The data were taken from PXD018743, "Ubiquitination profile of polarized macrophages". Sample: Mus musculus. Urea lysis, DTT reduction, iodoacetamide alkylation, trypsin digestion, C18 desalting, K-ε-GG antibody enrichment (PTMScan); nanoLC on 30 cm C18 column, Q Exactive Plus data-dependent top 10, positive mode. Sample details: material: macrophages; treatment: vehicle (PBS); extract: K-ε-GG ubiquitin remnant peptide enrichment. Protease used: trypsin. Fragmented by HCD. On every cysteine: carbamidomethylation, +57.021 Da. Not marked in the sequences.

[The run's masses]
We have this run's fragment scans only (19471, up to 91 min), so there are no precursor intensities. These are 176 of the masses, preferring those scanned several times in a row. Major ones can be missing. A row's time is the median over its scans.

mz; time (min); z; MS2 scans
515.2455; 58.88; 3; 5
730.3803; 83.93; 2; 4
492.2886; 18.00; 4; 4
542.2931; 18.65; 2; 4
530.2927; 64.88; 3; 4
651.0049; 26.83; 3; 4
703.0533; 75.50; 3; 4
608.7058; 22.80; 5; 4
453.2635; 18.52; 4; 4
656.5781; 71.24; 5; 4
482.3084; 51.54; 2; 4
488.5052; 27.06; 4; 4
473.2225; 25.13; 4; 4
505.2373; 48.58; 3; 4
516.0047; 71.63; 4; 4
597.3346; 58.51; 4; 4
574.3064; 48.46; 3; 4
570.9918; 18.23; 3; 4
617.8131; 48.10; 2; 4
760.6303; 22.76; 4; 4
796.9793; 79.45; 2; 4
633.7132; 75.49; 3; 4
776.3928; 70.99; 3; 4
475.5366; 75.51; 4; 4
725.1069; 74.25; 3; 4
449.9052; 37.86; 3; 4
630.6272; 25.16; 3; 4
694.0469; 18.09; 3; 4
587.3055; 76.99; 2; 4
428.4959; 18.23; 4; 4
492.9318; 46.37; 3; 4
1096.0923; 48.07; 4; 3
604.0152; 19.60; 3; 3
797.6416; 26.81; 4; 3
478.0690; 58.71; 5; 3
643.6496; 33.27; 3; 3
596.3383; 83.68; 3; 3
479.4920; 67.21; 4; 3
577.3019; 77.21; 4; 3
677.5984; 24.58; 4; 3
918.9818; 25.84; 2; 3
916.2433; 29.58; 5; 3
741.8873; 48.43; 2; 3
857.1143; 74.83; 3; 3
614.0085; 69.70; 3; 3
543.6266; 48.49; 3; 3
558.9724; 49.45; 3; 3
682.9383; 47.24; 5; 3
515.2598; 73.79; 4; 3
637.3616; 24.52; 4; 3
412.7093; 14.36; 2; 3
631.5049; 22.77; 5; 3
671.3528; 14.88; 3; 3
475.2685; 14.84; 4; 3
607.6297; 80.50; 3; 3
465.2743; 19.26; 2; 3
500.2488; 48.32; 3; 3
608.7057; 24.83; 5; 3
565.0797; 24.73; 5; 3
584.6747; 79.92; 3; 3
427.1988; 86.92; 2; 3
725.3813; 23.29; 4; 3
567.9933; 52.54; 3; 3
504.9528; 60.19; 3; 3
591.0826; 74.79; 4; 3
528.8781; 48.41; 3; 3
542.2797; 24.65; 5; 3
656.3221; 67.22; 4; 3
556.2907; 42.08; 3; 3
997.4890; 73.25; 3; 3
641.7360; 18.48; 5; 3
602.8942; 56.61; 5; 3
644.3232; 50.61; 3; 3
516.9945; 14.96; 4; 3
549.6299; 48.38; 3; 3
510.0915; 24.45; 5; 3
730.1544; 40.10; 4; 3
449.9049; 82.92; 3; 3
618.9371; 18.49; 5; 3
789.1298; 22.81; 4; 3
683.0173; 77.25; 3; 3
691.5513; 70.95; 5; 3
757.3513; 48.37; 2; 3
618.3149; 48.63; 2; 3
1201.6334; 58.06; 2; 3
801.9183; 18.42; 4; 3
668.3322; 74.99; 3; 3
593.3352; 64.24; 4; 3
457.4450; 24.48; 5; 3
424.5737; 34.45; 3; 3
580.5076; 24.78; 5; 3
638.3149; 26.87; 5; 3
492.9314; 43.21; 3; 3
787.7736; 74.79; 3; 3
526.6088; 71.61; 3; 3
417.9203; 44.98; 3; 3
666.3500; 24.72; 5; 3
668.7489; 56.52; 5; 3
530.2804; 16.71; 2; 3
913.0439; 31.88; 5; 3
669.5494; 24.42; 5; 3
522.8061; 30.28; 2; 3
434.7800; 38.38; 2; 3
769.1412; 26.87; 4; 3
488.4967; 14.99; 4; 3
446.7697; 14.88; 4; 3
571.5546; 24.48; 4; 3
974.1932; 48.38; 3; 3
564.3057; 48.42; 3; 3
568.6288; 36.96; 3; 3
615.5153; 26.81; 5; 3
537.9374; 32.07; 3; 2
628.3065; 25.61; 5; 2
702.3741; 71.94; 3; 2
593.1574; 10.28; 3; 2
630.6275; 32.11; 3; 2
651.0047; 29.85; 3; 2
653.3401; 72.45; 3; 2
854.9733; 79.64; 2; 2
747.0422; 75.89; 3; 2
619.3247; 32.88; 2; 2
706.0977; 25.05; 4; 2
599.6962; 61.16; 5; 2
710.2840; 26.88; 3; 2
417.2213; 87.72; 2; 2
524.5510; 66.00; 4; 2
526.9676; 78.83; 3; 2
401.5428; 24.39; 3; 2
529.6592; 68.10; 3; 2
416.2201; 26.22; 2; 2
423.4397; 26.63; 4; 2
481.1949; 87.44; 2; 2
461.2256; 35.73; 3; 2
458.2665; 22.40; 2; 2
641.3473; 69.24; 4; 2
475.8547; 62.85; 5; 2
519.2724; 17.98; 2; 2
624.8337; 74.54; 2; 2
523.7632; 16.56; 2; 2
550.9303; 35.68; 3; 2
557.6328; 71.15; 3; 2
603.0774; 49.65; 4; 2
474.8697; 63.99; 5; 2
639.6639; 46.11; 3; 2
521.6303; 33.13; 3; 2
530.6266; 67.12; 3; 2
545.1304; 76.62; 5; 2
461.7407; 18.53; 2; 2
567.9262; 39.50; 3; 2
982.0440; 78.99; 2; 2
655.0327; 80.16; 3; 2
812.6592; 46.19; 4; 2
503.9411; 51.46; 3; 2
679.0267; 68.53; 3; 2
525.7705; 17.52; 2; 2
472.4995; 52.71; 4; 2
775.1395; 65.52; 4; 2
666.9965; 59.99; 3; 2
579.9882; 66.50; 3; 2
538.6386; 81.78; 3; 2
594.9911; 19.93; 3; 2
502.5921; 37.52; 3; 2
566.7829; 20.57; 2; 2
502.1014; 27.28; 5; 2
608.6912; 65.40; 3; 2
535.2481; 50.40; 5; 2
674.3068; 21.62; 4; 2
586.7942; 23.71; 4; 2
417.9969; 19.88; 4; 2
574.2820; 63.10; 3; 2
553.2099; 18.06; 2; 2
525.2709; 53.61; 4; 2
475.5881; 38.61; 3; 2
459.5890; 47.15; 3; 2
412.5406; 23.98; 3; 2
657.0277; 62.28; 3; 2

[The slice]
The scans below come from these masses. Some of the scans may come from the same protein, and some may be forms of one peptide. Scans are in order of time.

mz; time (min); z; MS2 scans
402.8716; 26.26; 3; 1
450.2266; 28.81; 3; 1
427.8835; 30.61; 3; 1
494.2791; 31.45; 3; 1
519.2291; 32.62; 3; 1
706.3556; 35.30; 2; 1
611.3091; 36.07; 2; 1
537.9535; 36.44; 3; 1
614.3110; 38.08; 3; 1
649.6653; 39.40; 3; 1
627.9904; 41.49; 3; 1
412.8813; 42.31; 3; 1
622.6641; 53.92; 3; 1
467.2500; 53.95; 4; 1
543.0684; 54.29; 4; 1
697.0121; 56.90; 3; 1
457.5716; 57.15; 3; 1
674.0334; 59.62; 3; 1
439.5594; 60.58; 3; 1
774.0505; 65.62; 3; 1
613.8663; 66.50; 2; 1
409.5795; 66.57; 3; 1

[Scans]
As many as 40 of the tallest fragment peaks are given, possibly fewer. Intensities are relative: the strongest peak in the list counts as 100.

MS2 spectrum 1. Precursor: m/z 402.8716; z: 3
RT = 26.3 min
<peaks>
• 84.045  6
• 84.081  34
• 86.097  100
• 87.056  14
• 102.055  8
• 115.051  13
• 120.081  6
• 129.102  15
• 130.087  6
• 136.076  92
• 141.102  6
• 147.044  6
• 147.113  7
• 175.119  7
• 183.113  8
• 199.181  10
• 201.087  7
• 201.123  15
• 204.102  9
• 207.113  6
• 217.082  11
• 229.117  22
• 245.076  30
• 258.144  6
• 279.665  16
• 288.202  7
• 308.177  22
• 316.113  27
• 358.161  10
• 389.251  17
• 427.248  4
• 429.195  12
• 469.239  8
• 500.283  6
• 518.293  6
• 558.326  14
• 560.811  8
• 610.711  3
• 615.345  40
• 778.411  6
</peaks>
Explained peaks:
* 84.045 = imm(E-H2O)
* 84.081 = imm(K-NH3)
* 86.097 = imm(L/I)
* 102.055 = imm(E)
* 129.102 = y(1)-H2O
* 130.087 = y(1)-NH3
* 136.076 = imm(Y)
* 147.113 = y(1)
* 201.087 = EA internal
* 201.123 = a(2)
* 217.082 = DE-CO internal
* 229.117 = b(2)
* 245.076 = DE internal
* 308.177 = y(4)(2+)
* 316.113 = DEA internal
* 358.161 = b(3)
* 389.251 = y(2)
* 429.195 = b(4)
* 469.239 = PEK[+114.0429] internal
* 500.283 = y(3)-H2O
* 518.293 = y(3)
* 615.345 = y(4)
* 778.411 = y(5)
Proposed sequence: LDEAYPEK[+114.0429]K
Confidence in the match: confident, 99%
Protein: Glutathione S-transferase omega-1 (Gsto1, O09131)

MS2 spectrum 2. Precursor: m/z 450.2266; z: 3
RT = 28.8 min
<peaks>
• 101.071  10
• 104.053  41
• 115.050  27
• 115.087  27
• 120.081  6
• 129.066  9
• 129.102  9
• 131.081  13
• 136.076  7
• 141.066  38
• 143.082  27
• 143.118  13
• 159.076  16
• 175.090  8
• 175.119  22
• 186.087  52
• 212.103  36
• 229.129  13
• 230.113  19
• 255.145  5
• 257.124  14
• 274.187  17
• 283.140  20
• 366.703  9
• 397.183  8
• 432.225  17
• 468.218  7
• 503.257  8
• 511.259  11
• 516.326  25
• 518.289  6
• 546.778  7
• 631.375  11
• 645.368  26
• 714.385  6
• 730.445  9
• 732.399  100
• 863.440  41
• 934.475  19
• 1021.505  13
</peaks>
Explained peaks:
* 101.071 = GA-CO internal
* 104.053 = imm(M)
* 115.050 = b(2)
* 115.087 = AA-CO internal
* 129.066 = GA internal
* 131.081 = AS-CO internal
* 141.066 = AS-H2O internal
* 143.082 = AA internal
* 159.076 = AS internal
* 175.119 = y(1)
* 186.087 = b(3)
* 212.103 = AAS-H2O internal
* 229.129 = a(4)
* 230.113 = AAS internal
* 257.124 = b(4)
* 274.187 = y(2)
* 366.703 = y(5)(2+)
* 397.183 = b(6)-H2O
* 432.225 = y(6)(2+)
* 468.218 = b(7)-H2O
* 511.259 = y(8)(2+)
* 516.326 = y(3)
* 546.778 = y(9)(2+)
* 645.368 = y(4)
* 714.385 = y(5)-H2O
* 732.399 = y(5)
* 863.440 = y(6)
* 934.475 = y(7)
* 1021.505 = y(8)
Proposed sequence: GGAAASAMSEK[+114.0429]VR
Confidence in the match: confident, 99%
Protein: VPS35 endosomal protein-sorting factor-like (Vps35l, Q8BWQ6)

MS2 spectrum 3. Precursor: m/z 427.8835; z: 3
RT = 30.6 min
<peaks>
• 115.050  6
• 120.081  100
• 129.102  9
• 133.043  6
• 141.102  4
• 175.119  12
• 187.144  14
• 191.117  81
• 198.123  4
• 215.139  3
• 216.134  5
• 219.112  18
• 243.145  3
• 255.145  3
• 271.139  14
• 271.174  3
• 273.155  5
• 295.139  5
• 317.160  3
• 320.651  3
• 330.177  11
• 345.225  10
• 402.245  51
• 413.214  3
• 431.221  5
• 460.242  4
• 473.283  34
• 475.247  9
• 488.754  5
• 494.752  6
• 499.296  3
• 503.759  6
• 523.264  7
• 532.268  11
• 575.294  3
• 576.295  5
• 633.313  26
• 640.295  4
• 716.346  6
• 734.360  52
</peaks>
Explained peaks:
* 115.050 = GG internal
* 120.081 = imm(F)
* 133.043 = imm(C(cam))
* 175.119 = y(1)
* 191.117 = a(2)
* 219.112 = b(2)
* 271.174 = y(2)-NH3
* 317.160 = y(6)(2+)
* 330.177 = SK[+114.0429] internal
* 345.225 = y(3)
* 402.245 = y(4)
* 413.214 = SK[+114.0429]T-H2O internal
* 431.221 = SK[+114.0429]T internal
* 473.283 = y(5)
* 488.754 = y(8)(2+)
* 523.264 = y(9)-H2O(2+)
* 532.268 = y(9)(2+)
* 633.313 = y(6)
* 716.346 = y(7)-H2O
* 734.360 = y(7)
Proposed sequence: AFSK[+114.0429]TCAGGLR
Confidence in the match: confident, 99%
Protein: Molybdate-anion transporter (Mfsd5, Q921Y4)

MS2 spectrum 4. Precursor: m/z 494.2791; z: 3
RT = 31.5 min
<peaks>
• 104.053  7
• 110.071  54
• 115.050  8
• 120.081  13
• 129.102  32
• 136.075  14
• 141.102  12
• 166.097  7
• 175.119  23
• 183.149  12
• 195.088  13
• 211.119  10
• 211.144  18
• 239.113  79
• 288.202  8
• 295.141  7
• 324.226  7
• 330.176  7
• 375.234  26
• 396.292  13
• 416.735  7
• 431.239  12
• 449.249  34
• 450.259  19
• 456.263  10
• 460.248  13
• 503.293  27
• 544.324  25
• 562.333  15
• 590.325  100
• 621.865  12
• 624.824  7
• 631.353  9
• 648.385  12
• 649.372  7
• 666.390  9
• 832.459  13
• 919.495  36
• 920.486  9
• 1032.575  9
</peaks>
Explained peaks:
* 110.071 = imm(H)
* 175.119 = y(1)
* 183.149 = PL-CO internal
* 211.119 = a(2)
* 211.144 = PL internal
* 239.113 = b(2)
* 288.202 = y(2)
* 324.226 = PLI internal
* 330.176 = SK[+114.0429] internal
* 375.234 = y(3)
* 416.735 = y(6)(2+)
* 431.239 = b(4)-H2O
* 449.249 = b(4)
* 460.248 = y(7)(2+)
* 503.293 = y(4)
* 544.324 = b(5)-H2O
* 562.333 = b(5)
* 590.325 = y(5)
* 621.865 = y(10)(2+)
* 631.353 = b(6)-H2O
* 649.372 = b(6)
* 832.459 = y(6)
* 919.495 = y(7)
* 1032.575 = y(8)
Proposed sequence: HTPLISK[+114.0429]SQSLR
Confidence in the match: confident, 99%
Protein: RAS protein activator like-3 (Rasal3, Q8C2K5)

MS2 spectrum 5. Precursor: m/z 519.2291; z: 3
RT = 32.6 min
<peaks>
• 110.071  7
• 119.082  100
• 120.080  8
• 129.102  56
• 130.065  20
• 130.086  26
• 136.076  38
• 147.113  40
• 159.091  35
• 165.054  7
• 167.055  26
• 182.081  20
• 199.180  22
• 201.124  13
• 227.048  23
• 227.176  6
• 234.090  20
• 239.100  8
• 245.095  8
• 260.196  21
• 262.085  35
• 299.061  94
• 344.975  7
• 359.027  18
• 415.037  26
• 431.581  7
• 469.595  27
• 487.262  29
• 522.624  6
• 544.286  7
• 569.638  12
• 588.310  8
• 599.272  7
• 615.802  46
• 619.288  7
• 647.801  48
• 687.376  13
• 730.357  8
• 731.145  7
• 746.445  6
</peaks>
Explained peaks:
* 129.102 = y(1)-H2O
* 130.086 = y(1)-NH3
* 147.113 = y(1)
* 234.090 = a(2)
* 260.196 = y(2)
* 262.085 = b(2)
* 599.272 = y(8)(2+)
* 615.802 = y(9)-CH4SO(2+)
* 647.801 = y(9)(2+)
Proposed sequence: TCPM[+15.9949]CK[+114.0429]CDILK
Confidence in the match: fairly confident, 90%
Protein: E3 ubiquitin-protein ligase RNF128 (Rnf128, Q9D304) (or a close relative)

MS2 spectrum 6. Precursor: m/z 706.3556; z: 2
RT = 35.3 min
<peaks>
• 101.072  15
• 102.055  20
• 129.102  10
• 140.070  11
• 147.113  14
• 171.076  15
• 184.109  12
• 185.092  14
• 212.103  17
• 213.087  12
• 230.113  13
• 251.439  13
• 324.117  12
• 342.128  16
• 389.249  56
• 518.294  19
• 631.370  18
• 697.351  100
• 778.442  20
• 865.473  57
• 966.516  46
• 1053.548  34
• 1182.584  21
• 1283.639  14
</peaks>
Explained peaks:
* 101.072 = a(1)
* 102.055 = imm(E)
* 129.102 = y(1)-H2O
* 147.113 = y(1)
* 212.103 = b(2)-H2O
* 213.087 = b(2)-NH3
* 230.113 = b(2)
* 342.128 = b(3)-NH3
* 389.249 = y(2)
* 518.294 = y(3)
* 631.370 = y(4)
* 697.351 = precursor-H2O(2+)
* 778.442 = y(5)
* 865.473 = y(6)
* 966.516 = y(7)
* 1053.548 = y(8)
* 1182.584 = y(9)
* 1283.639 = y(10)
Proposed sequence: QTESTSFLEK[+114.0429]K
Confidence in the match: confident, 98%
Protein: Proteasome subunit alpha type-6 (Psma6, Q9QUM9)

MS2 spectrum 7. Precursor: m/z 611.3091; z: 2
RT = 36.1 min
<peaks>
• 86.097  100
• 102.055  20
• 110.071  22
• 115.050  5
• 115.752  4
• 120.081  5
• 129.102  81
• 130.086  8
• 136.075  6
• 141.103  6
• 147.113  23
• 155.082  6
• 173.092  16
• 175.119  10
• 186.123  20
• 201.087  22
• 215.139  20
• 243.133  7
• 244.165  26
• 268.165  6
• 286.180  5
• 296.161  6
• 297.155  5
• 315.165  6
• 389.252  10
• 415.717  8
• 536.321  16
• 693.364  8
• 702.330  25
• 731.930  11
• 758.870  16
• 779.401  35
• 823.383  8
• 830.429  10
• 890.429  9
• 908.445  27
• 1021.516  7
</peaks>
Explained peaks:
* 86.097 = imm(L/I)
* 102.055 = a(1)
* 120.081 = imm(F)
* 129.102 = y(1)-H2O
* 130.086 = y(1)-NH3
* 147.113 = y(1)
* 173.092 = a(2)
* 201.087 = b(2)
* 215.139 = LE-CO internal
* 243.133 = LE internal
* 286.180 = a(3)
* 296.161 = b(3)-H2O
* 389.252 = y(2)
* 536.321 = y(3)
* 779.401 = y(5)
* 890.429 = y(6)-H2O
* 908.445 = y(6)
* 1021.516 = y(7)
Proposed sequence: EALENEFK[+114.0429]K
Confidence in the match: confident, 99%
Protein: Glutathione S-transferase omega-1 (Gsto1, O09131)

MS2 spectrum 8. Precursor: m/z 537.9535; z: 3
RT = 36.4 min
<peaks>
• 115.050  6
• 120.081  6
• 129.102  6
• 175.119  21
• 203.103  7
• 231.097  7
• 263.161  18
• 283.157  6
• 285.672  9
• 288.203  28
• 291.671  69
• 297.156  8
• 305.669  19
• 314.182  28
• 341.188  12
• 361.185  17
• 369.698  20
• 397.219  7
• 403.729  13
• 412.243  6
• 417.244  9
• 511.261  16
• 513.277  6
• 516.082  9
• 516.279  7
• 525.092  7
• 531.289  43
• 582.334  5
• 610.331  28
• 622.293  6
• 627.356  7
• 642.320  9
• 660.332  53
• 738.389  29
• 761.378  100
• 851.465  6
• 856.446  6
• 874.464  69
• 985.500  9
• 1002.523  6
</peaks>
Explained peaks: none made
Proposed sequence: unidentified

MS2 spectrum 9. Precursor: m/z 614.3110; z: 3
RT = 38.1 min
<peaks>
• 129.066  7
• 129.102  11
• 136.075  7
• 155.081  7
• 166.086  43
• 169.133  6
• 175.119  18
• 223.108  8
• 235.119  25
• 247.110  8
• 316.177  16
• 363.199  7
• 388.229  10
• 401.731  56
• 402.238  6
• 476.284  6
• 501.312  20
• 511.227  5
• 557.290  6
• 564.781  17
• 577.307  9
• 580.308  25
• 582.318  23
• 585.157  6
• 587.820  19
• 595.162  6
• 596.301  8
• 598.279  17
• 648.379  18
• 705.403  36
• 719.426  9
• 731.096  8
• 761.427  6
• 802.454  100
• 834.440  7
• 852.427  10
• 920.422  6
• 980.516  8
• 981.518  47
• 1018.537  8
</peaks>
Explained peaks:
* 155.081 = PG internal
* 175.119 = y(1)
* 235.119 = b(2)
* 316.177 = b(3)-H2O
* 388.229 = y(3)
* 401.731 = y(7)(2+)
* 501.312 = y(4)
* 511.227 = b(8)-H2O(2+)
* 648.379 = y(5)
* 705.403 = y(6)
* 802.454 = y(7)
* 852.427 = y(14)(2+)
* 1018.537 = y(9)
Proposed sequence: HPVSCK[+114.0429]DTPGFIVNR
Confidence in the match: confident, 99%
Protein: Hydroxyacyl-coenzyme A dehydrogenase, mitochondrial (Hadh, Q61425)

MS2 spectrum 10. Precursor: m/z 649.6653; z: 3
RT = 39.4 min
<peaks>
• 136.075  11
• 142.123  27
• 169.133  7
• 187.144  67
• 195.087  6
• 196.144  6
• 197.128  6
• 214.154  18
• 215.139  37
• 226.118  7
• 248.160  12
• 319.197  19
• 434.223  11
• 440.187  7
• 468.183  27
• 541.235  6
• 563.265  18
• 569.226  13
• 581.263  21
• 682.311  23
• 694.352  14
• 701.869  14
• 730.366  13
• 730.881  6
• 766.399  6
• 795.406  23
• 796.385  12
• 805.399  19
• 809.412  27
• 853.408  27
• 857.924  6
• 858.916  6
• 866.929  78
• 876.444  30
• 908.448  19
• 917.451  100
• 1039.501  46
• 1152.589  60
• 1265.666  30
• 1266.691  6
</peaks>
Explained peaks:
* 136.075 = imm(Y)
* 187.144 = a(2)
* 195.087 = GH internal
* 197.128 = b(2)-H2O
* 215.139 = b(2)
* 248.160 = y(2)
* 319.197 = y(3)
* 434.223 = y(4)
* 563.265 = y(5)
* 682.311 = b(7)
* 701.869 = y(11)(2+)
* 795.406 = b(8)
* 805.399 = y(6)
* 809.412 = y(14)(2+)
* 857.924 = y(15)-H2O(2+)
* 866.929 = y(15)(2+)
* 876.444 = y(7)
* 908.448 = y(16)-H2O(2+)
* 917.451 = y(16)(2+)
* 1039.501 = y(8)
* 1152.589 = y(9)
* 1265.666 = y(10)
Proposed sequence: ITDSAGHILYAK[+114.0429]EDATK
Confidence in the match: confident, 99%
Protein: Transmembrane emp24 domain-containing protein 10 (Tmed10, Q9D1D4)

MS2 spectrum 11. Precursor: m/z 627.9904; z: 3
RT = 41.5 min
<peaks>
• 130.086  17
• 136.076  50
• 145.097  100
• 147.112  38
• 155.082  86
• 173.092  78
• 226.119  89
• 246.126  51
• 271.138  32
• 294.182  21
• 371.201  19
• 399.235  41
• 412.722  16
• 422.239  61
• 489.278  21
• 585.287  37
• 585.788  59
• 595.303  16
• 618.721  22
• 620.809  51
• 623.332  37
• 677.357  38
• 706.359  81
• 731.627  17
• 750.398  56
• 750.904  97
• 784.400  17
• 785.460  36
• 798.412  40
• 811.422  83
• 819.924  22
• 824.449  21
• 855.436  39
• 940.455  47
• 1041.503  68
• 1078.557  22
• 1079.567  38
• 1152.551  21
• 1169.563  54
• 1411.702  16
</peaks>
Explained peaks:
* 130.086 = y(1)-NH3
* 145.097 = a(2)
* 147.112 = y(1)
* 155.082 = b(2)-H2O
* 173.092 = b(2)
* 226.119 = b(3)-H2O
* 371.201 = K[+114.0429]Q internal
* 399.235 = GVK[+114.0429] internal
* 412.722 = b(8)-NH3(2+)
* 585.287 = y(10)(2+)
* 623.332 = y(5)
* 706.359 = y(11)(2+)
* 784.400 = y(13)(2+)
* 811.422 = y(7)
* 819.924 = y(14)(2+)
* 855.436 = y(15)(2+)
* 940.455 = y(8)
* 1041.503 = y(9)
* 1152.551 = y(10)-NH3
* 1169.563 = y(10)
* 1411.702 = y(11)
Proposed sequence: ATAAGVK[+114.0429]QTESTSFLEK
Confidence in the match: confident, 99%
Protein: Proteasome subunit alpha type-6 (Psma6, Q9QUM9)

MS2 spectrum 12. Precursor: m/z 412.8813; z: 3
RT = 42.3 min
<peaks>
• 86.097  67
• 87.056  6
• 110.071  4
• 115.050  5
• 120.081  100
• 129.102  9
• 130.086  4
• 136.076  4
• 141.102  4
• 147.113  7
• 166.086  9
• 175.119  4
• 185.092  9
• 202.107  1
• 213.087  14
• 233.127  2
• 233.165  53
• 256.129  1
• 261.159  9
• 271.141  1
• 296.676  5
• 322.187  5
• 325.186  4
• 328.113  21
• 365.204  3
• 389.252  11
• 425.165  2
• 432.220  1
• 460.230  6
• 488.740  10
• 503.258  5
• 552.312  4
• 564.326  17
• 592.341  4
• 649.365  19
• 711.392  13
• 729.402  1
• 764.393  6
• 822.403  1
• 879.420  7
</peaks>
Explained peaks:
* 86.097 = imm(L/I)
* 120.081 = imm(F)
* 129.102 = y(1)-H2O
* 130.086 = y(1)-NH3
* 136.076 = imm(Y)
* 147.113 = y(1)
* 185.092 = PD-CO internal
* 213.087 = PD internal
* 233.165 = a(2)
* 261.159 = b(2)
* 325.186 = y(4)(2+)
* 328.113 = PDD internal
* 389.252 = y(2)
* 425.165 = PDDP internal
* 488.740 = y(7)(2+)
* 503.258 = PYK[+114.0429] internal
* 552.312 = y(3)
* 649.365 = y(4)
* 764.393 = y(5)
* 879.420 = y(6)
Proposed sequence: LFPDDPYK[+114.0429]K
Confidence in the match: confident, 99%
Protein: Glutathione S-transferase omega-1 (Gsto1, O09131)

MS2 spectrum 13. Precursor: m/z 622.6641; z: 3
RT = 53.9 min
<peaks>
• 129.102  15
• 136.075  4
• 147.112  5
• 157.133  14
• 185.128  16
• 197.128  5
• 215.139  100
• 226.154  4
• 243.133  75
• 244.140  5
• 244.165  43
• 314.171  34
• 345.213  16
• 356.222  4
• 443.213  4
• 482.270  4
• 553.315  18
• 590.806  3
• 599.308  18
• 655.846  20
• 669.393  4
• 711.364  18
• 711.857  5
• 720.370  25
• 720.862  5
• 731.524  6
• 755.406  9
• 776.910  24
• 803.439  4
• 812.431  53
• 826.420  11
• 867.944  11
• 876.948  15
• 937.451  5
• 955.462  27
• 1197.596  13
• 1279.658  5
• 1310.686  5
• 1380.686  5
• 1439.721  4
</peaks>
Explained peaks:
* 129.102 = y(1)-H2O
* 147.112 = y(1)
* 157.133 = AL-CO internal
* 185.128 = AL internal
* 215.139 = a(2)
* 226.154 = y(2)-H2O
* 243.133 = b(2)
* 244.165 = y(2)
* 314.171 = b(3)
* 345.213 = y(3)
* 443.213 = EALE internal
* 482.270 = y(4)
* 553.315 = y(5)
* 599.308 = y(9)(2+)
* 655.846 = y(10)(2+)
* 669.393 = b(6)
* 711.364 = y(11)-H2O(2+)
* 711.857 = y(11)-NH3(2+)
* 720.370 = y(11)(2+)
* 776.910 = y(12)(2+)
* 812.431 = y(13)(2+)
* 826.420 = y(7)
* 867.944 = y(14)-H2O(2+)
* 876.948 = y(14)(2+)
* 937.451 = y(8)-H2O
* 955.462 = y(8)
* 1197.596 = y(9)
* 1310.686 = y(10)
* 1439.721 = y(11)
Proposed sequence: LEALELK[+114.0429]ECLAHTPK
Confidence in the match: confident, 99%
Protein: Glutathione S-transferase omega-1 (Gsto1, O09131)

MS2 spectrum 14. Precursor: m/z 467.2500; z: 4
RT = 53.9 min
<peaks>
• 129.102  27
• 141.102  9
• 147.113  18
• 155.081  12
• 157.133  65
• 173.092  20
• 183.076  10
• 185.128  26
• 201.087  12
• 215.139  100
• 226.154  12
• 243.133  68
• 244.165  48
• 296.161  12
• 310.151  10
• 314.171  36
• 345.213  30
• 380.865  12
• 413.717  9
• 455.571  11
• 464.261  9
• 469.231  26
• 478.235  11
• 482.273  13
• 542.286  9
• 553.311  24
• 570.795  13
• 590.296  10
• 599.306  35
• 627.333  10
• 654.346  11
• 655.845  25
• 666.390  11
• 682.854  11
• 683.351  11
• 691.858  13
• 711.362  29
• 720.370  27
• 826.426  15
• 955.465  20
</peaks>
Same neutral mass as scan 13, in a different charge state and at about the same time. The peaks in common include scan 13's y(3), y(4), y(5), y(7), y(8), y(9)(2+), y(10)(2+) and y(11)(2+).
Explained peaks:
* 129.102 = y(1)-H2O
* 147.113 = y(1)
* 157.133 = AL-CO internal
* 173.092 = EA-CO internal
* 183.076 = EA-H2O internal
* 185.128 = AL internal
* 201.087 = EA internal
* 215.139 = a(2)
* 226.154 = y(2)-H2O
* 243.133 = b(2)
* 244.165 = y(2)
* 296.161 = b(3)-H2O
* 310.151 = AHT internal
* 314.171 = b(3)
* 345.213 = y(3)
* 413.717 = y(7)(2+)
* 464.261 = y(4)-H2O
* 469.231 = y(8)-H2O(2+)
* 478.235 = y(8)(2+)
* 482.273 = y(4)
* 553.311 = y(5)
* 590.296 = y(9)-H2O(2+)
* 599.306 = y(9)(2+)
* 655.845 = y(10)(2+)
* 666.390 = y(6)
* 711.362 = y(11)-H2O(2+)
* 720.370 = y(11)(2+)
* 826.426 = y(7)
* 955.465 = y(8)
Proposed sequence: LEALELK[+114.0429]ECLAHTPK
Confidence in the match: confident, 99%
Protein: Glutathione S-transferase omega-1 (Gsto1, O09131)

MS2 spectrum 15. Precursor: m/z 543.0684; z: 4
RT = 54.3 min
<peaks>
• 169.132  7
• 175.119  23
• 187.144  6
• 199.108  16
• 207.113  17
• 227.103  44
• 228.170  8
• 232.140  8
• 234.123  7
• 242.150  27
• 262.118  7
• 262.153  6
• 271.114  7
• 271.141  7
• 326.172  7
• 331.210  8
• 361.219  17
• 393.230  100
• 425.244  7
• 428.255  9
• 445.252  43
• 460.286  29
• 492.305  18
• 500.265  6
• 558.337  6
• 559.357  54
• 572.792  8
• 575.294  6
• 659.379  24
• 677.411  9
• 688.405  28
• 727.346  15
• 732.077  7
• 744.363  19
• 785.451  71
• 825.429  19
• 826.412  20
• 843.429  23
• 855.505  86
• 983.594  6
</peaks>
Explained peaks:
* 175.119 = y(1)
* 232.140 = y(2)
* 242.150 = b(2)
* 271.141 = NVG internal
* 331.210 = y(3)
* 428.255 = y(8)(2+)
* 445.252 = y(4)
* 492.305 = y(9)(2+)
* 558.337 = y(5)
* 575.294 = NFAK[+114.0429] internal
* 659.379 = y(6)
* 677.411 = y(13)(2+)
* 855.505 = y(8)
* 983.594 = y(9)
Proposed sequence: IQNFAK[+114.0429]SALVKPVTINVGR
Confidence in the match: confident, 99%
Protein: Probable ATP-dependent RNA helicase DDX41 (Ddx41, Q91VN6)

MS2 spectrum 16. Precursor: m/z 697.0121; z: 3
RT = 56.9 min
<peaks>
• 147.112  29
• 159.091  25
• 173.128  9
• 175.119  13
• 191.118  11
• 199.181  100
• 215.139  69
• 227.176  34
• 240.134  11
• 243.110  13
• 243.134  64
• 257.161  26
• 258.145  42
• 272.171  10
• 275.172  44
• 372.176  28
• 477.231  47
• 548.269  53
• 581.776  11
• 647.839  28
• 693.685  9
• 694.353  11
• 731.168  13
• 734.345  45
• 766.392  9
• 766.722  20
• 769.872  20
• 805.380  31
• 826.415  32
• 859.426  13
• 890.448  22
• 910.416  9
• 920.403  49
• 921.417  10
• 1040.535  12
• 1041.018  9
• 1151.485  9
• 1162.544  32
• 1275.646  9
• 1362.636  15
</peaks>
Explained peaks:
* 147.112 = y(1)
* 159.091 = imm(W)
* 215.139 = a(2)
* 243.110 = NQ internal
* 243.134 = b(2)
* 257.161 = y(2)-H2O
* 258.145 = y(2)-NH3
* 275.172 = y(2)
* 372.176 = b(3)
* 477.231 = y(4)
* 548.269 = y(5)
* 581.776 = y(9)(2+)
* 734.345 = y(6)
* 805.380 = y(7)
* 859.426 = y(14)(2+)
* 920.403 = y(8)
* 1162.544 = y(9)
* 1275.646 = y(10)
Proposed sequence: IEELNQSLK[+114.0429]DAWASDQK
Confidence in the match: confident, 99%
Protein: VPS35 endosomal protein-sorting factor-like (Vps35l, Q8BWQ6)

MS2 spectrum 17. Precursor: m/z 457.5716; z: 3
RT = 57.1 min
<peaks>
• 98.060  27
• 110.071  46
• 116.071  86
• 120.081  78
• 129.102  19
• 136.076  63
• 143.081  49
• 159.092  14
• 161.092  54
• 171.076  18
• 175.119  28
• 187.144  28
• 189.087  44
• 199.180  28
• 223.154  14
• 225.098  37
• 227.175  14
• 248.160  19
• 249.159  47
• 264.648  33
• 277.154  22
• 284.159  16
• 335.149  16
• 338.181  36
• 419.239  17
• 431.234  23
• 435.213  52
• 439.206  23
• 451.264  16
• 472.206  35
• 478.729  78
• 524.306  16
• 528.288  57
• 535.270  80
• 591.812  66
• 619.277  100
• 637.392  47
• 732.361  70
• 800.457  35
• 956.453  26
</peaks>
Explained peaks:
* 110.071 = imm(H)
* 120.081 = imm(F)
* 161.092 = a(2)
* 171.076 = b(2)-H2O
* 175.119 = y(1)
* 189.087 = b(2)
* 199.180 = LL-CO internal
* 225.098 = SH internal
* 227.175 = LL internal
* 284.159 = b(3)-H2O
* 335.149 = y(2)
* 338.181 = LSH internal
* 435.213 = y(6)(2+)
* 451.264 = LLSH internal
* 472.206 = y(3)
* 478.729 = y(7)(2+)
* 535.270 = y(8)(2+)
* 591.812 = y(9)(2+)
* 619.277 = y(4)
* 732.361 = y(5)
* 956.453 = y(7)
Proposed sequence: STLLSHIFHCR
Confidence in the match: confident, 99%
Protein: GDH/6PGL endoplasmic bifunctional protein (H6pd, Q8CFX1)

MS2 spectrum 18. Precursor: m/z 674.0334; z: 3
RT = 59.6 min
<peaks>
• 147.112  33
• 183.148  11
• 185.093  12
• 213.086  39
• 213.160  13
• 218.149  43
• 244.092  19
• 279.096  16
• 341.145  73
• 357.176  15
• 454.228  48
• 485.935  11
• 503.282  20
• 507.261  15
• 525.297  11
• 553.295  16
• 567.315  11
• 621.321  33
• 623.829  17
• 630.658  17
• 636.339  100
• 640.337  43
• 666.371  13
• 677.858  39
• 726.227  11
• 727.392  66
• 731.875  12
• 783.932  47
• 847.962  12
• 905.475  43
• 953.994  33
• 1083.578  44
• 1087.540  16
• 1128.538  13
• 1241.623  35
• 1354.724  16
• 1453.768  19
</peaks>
Explained peaks:
* 147.112 = y(1)
* 183.148 = a(2)
* 185.093 = PD-CO internal
* 213.086 = PD internal
* 213.160 = LV internal
* 218.149 = y(2)
* 244.092 = DQ internal
* 341.145 = PDQ internal
* 357.176 = DQL internal
* 454.228 = b(4)
* 503.282 = y(5)
* 507.261 = y(8)(2+)
* 553.295 = PDQLV internal
* 567.315 = b(5)
* 621.321 = y(10)(2+)
* 636.339 = y(16)(3+)
* 640.337 = y(6)
* 666.371 = b(6)
* 677.858 = y(11)(2+)
* 727.392 = y(12)(2+)
* 783.932 = y(13)(2+)
* 847.962 = y(14)(2+)
* 905.475 = y(15)(2+)
* 953.994 = y(16)(2+)
* 1128.538 = y(9)
* 1241.623 = y(10)
* 1453.768 = y(12)
Proposed sequence: IPDQLVILDMK[+114.0429]HGVEAK
Confidence in the match: confident, 99%
Protein: Transmembrane emp24 domain-containing protein 10 (Tmed10, Q9D1D4)

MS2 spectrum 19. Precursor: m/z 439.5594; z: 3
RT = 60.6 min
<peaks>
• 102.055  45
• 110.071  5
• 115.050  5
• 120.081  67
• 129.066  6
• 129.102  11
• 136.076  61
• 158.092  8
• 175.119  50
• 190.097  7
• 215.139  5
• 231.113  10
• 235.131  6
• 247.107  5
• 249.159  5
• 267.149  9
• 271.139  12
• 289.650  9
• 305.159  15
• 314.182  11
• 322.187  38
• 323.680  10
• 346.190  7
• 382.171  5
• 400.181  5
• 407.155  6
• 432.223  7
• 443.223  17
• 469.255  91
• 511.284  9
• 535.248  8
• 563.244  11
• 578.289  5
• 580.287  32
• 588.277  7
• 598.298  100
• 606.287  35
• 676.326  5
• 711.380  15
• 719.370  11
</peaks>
Explained peaks:
* 102.055 = imm(E)
* 120.081 = imm(F)
* 136.076 = imm(Y)
* 158.092 = y(1)-NH3
* 175.119 = y(1)
* 235.131 = y(3)(2+)
* 305.159 = y(2)-NH3
* 314.182 = b(2)
* 322.187 = y(2)
* 443.223 = b(3)
* 469.255 = y(3)
* 535.248 = K[+114.0429]EY internal
* 578.289 = a(4)
* 580.287 = y(4)-H2O
* 588.277 = b(4)-H2O
* 598.298 = y(4)
* 606.287 = b(4)
* 711.380 = y(5)
* 719.370 = b(5)
Proposed sequence: AK[+114.0429]EYLEFFR
Confidence in the match: confident, 99%
Protein: Zinc finger and BTB domain-containing protein 7A (Zbtb7a, O88939)

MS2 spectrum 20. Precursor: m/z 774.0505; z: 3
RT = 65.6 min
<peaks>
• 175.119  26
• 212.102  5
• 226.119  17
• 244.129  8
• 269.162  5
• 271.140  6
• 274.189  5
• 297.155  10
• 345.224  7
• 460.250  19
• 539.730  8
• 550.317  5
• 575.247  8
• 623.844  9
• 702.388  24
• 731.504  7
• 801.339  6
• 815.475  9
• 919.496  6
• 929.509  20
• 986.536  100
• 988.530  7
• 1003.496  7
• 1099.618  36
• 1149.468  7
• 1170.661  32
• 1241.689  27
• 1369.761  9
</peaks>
Explained peaks:
* 175.119 = y(1)
* 226.119 = b(3)-H2O
* 244.129 = b(3)
* 271.140 = QAA internal
* 274.189 = y(2)
* 297.155 = b(4)-H2O
* 345.224 = y(3)
* 460.250 = y(4)
* 550.317 = y(9)(2+)
* 702.388 = y(5)
* 801.339 = b(9)-H2O
* 815.475 = y(6)
* 929.509 = y(7)
* 986.536 = y(8)
* 1099.618 = y(9)
* 1149.468 = b(12)
* 1170.661 = y(10)
* 1241.689 = y(11)
* 1369.761 = y(12)
Proposed sequence: VGSASSENSMQAALGNLK[+114.0429]DAVR selected as M+1
Confidence in the match: confident, 99%
Protein: RAS protein activator like-3 (Rasal3, Q8C2K5)

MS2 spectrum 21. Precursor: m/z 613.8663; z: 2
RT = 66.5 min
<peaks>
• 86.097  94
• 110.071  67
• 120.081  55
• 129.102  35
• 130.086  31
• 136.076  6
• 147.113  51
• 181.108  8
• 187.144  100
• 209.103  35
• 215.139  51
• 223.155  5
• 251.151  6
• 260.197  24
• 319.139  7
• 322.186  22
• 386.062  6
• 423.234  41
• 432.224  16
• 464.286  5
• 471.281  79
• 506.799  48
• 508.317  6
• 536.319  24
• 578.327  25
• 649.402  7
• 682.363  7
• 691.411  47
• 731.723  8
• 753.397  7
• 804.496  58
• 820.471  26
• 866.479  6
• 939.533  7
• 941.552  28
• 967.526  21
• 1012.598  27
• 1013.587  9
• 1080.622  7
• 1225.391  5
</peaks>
Explained peaks:
* 86.097 = imm(L/I)
* 110.071 = imm(H)
* 120.081 = imm(F)
* 129.102 = y(1)-H2O
* 130.086 = y(1)-NH3
* 147.113 = y(1)
* 181.108 = AH-CO internal
* 187.144 = a(2)
* 209.103 = AH internal
* 215.139 = b(2)
* 223.155 = HL-CO internal
* 251.151 = HL internal
* 260.197 = y(2)
* 319.139 = NGF internal
* 322.186 = LAH internal
* 423.234 = b(4)
* 432.224 = INGF internal
* 464.286 = y(4)
* 471.281 = y(8)(2+)
* 506.799 = y(9)(2+)
* 536.319 = b(5)
* 578.327 = y(5)
* 649.402 = b(6)
* 691.411 = y(6)
* 804.496 = y(7)
* 820.471 = b(8)
* 941.552 = y(8)
* 967.526 = b(9)
* 1012.598 = y(9)
* 1080.622 = b(10)
Proposed sequence: TLAHLINGFIK
Confidence in the match: confident, 99%
Protein: VPS35 endosomal protein-sorting factor-like (Vps35l, Q8BWQ6)

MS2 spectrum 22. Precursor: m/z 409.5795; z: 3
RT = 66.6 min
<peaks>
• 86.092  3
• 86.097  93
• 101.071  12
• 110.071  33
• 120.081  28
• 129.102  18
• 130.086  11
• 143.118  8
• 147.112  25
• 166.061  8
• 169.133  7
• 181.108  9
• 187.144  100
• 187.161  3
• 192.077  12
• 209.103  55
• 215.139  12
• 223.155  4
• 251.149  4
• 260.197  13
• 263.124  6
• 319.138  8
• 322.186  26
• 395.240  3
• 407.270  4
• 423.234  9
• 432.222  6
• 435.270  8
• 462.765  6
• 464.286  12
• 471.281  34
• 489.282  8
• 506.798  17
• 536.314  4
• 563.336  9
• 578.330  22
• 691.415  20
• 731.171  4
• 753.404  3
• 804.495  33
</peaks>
Same neutral mass as scan 21, at another charge and at about the same time. Recurring here: scan 21's y(1), y(2), y(4), y(5), y(6), y(7), y(8)(2+) and y(9)(2+).
Explained peaks:
* 86.097 = imm(L/I)
* 110.071 = imm(H)
* 120.081 = imm(F)
* 129.102 = y(1)-H2O
* 130.086 = y(1)-NH3
* 147.112 = y(1)
* 181.108 = AH-CO internal
* 187.144 = a(2)
* 209.103 = AH internal
* 215.139 = b(2)
* 223.155 = HL-CO internal
* 251.149 = HL internal
* 260.197 = y(2)
* 319.138 = NGF internal
* 322.186 = LAH internal
* 395.240 = a(4)
* 407.270 = y(3)
* 423.234 = b(4)
* 432.222 = INGF internal
* 435.270 = LAHL internal
* 462.765 = y(8)-NH3(2+)
* 464.286 = y(4)
* 471.281 = y(8)(2+)
* 506.798 = y(9)(2+)
* 536.314 = b(5)
* 563.336 = y(10)(2+)
* 578.330 = y(5)
* 691.415 = y(6)
* 804.495 = y(7)
Proposed sequence: TLAHLINGFIK
Confidence in the match: confident, 99%
Protein: VPS35 endosomal protein-sorting factor-like (Vps35l, Q8BWQ6)

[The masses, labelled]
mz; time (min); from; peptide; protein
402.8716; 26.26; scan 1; LDEAYPEK[+114.0429]K; Gsto1
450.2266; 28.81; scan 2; GGAAASAMSEK[+114.0429]VR; Vps35l
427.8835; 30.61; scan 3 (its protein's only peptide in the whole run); AFSK[+114.0429]TCAGGLR; Mfsd5 (rests on one peptide)
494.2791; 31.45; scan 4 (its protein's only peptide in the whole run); HTPLISK[+114.0429]SQSLR; Rasal3 (rests on one peptide)
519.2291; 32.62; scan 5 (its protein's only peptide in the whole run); TCPM[+15.9949]CK[+114.0429]CDILK; Rnf128 (or a close relative) (rests on one peptide)
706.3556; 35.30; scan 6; QTESTSFLEK[+114.0429]K; Psma6
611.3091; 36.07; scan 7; EALENEFK[+114.0429]K; Gsto1
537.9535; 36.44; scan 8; unknown; -
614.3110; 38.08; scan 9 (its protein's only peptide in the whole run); HPVSCK[+114.0429]DTPGFIVNR; Hadh (rests on one peptide)
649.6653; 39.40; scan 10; ITDSAGHILYAK[+114.0429]EDATK; Tmed10
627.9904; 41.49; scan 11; ATAAGVK[+114.0429]QTESTSFLEK; Psma6
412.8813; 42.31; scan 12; LFPDDPYK[+114.0429]K; Gsto1
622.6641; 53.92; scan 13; LEALELK[+114.0429]ECLAHTPK; Gsto1
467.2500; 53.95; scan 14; LEALELK[+114.0429]ECLAHTPK; Gsto1
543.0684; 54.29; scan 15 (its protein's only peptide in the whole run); IQNFAK[+114.0429]SALVKPVTINVGR; Ddx41 (rests on one peptide)
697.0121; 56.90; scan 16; IEELNQSLK[+114.0429]DAWASDQK; Vps35l
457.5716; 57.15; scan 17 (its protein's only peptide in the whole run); STLLSHIFHCR; H6pd (rests on one peptide)
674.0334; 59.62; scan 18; IPDQLVILDMK[+114.0429]HGVEAK; Tmed10
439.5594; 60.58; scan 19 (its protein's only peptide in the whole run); AK[+114.0429]EYLEFFR; Zbtb7a (rests on one peptide)
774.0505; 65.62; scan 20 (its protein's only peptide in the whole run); VGSASSENSMQAALGNLK[+114.0429]DAVR selected as M+1; Rasal3 (rests on one peptide)
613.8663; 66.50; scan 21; TLAHLINGFIK; Vps35l
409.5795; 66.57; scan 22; TLAHLINGFIK; Vps35l

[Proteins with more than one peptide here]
- Scans 1, 7, 12, 13 and 14: 4 peptides of Glutathione S-transferase omega-1 (Gsto1, O09131). These scans cover residues 93-110, 144-152 and 183-197 of its 240 residues.
- Scans 2, 16, 21 and 22: 3 peptides of VPS35 endosomal protein-sorting factor-like (Vps35l, Q8BWQ6). These scans cover residues 147-159, 188-204 and 632-642 of its 963 residues.
- Scans 4 and 20: 2 peptides of RAS protein activator like-3 (Rasal3, Q8C2K5). These scans cover residues 185-206 and 804-815 of its 1041 residues.
- Scans 6 and 11: 2 peptides of Proteasome subunit alpha type-6 (Psma6, Q9QUM9). These scans cover residues 165-182 of its 246 residues.
- Scans 10 and 18: 2 peptides of Transmembrane emp24 domain-containing protein 10 (Tmed10, Q9D1D4). These scans cover residues 76-92 and 117-133 of its 219 residues.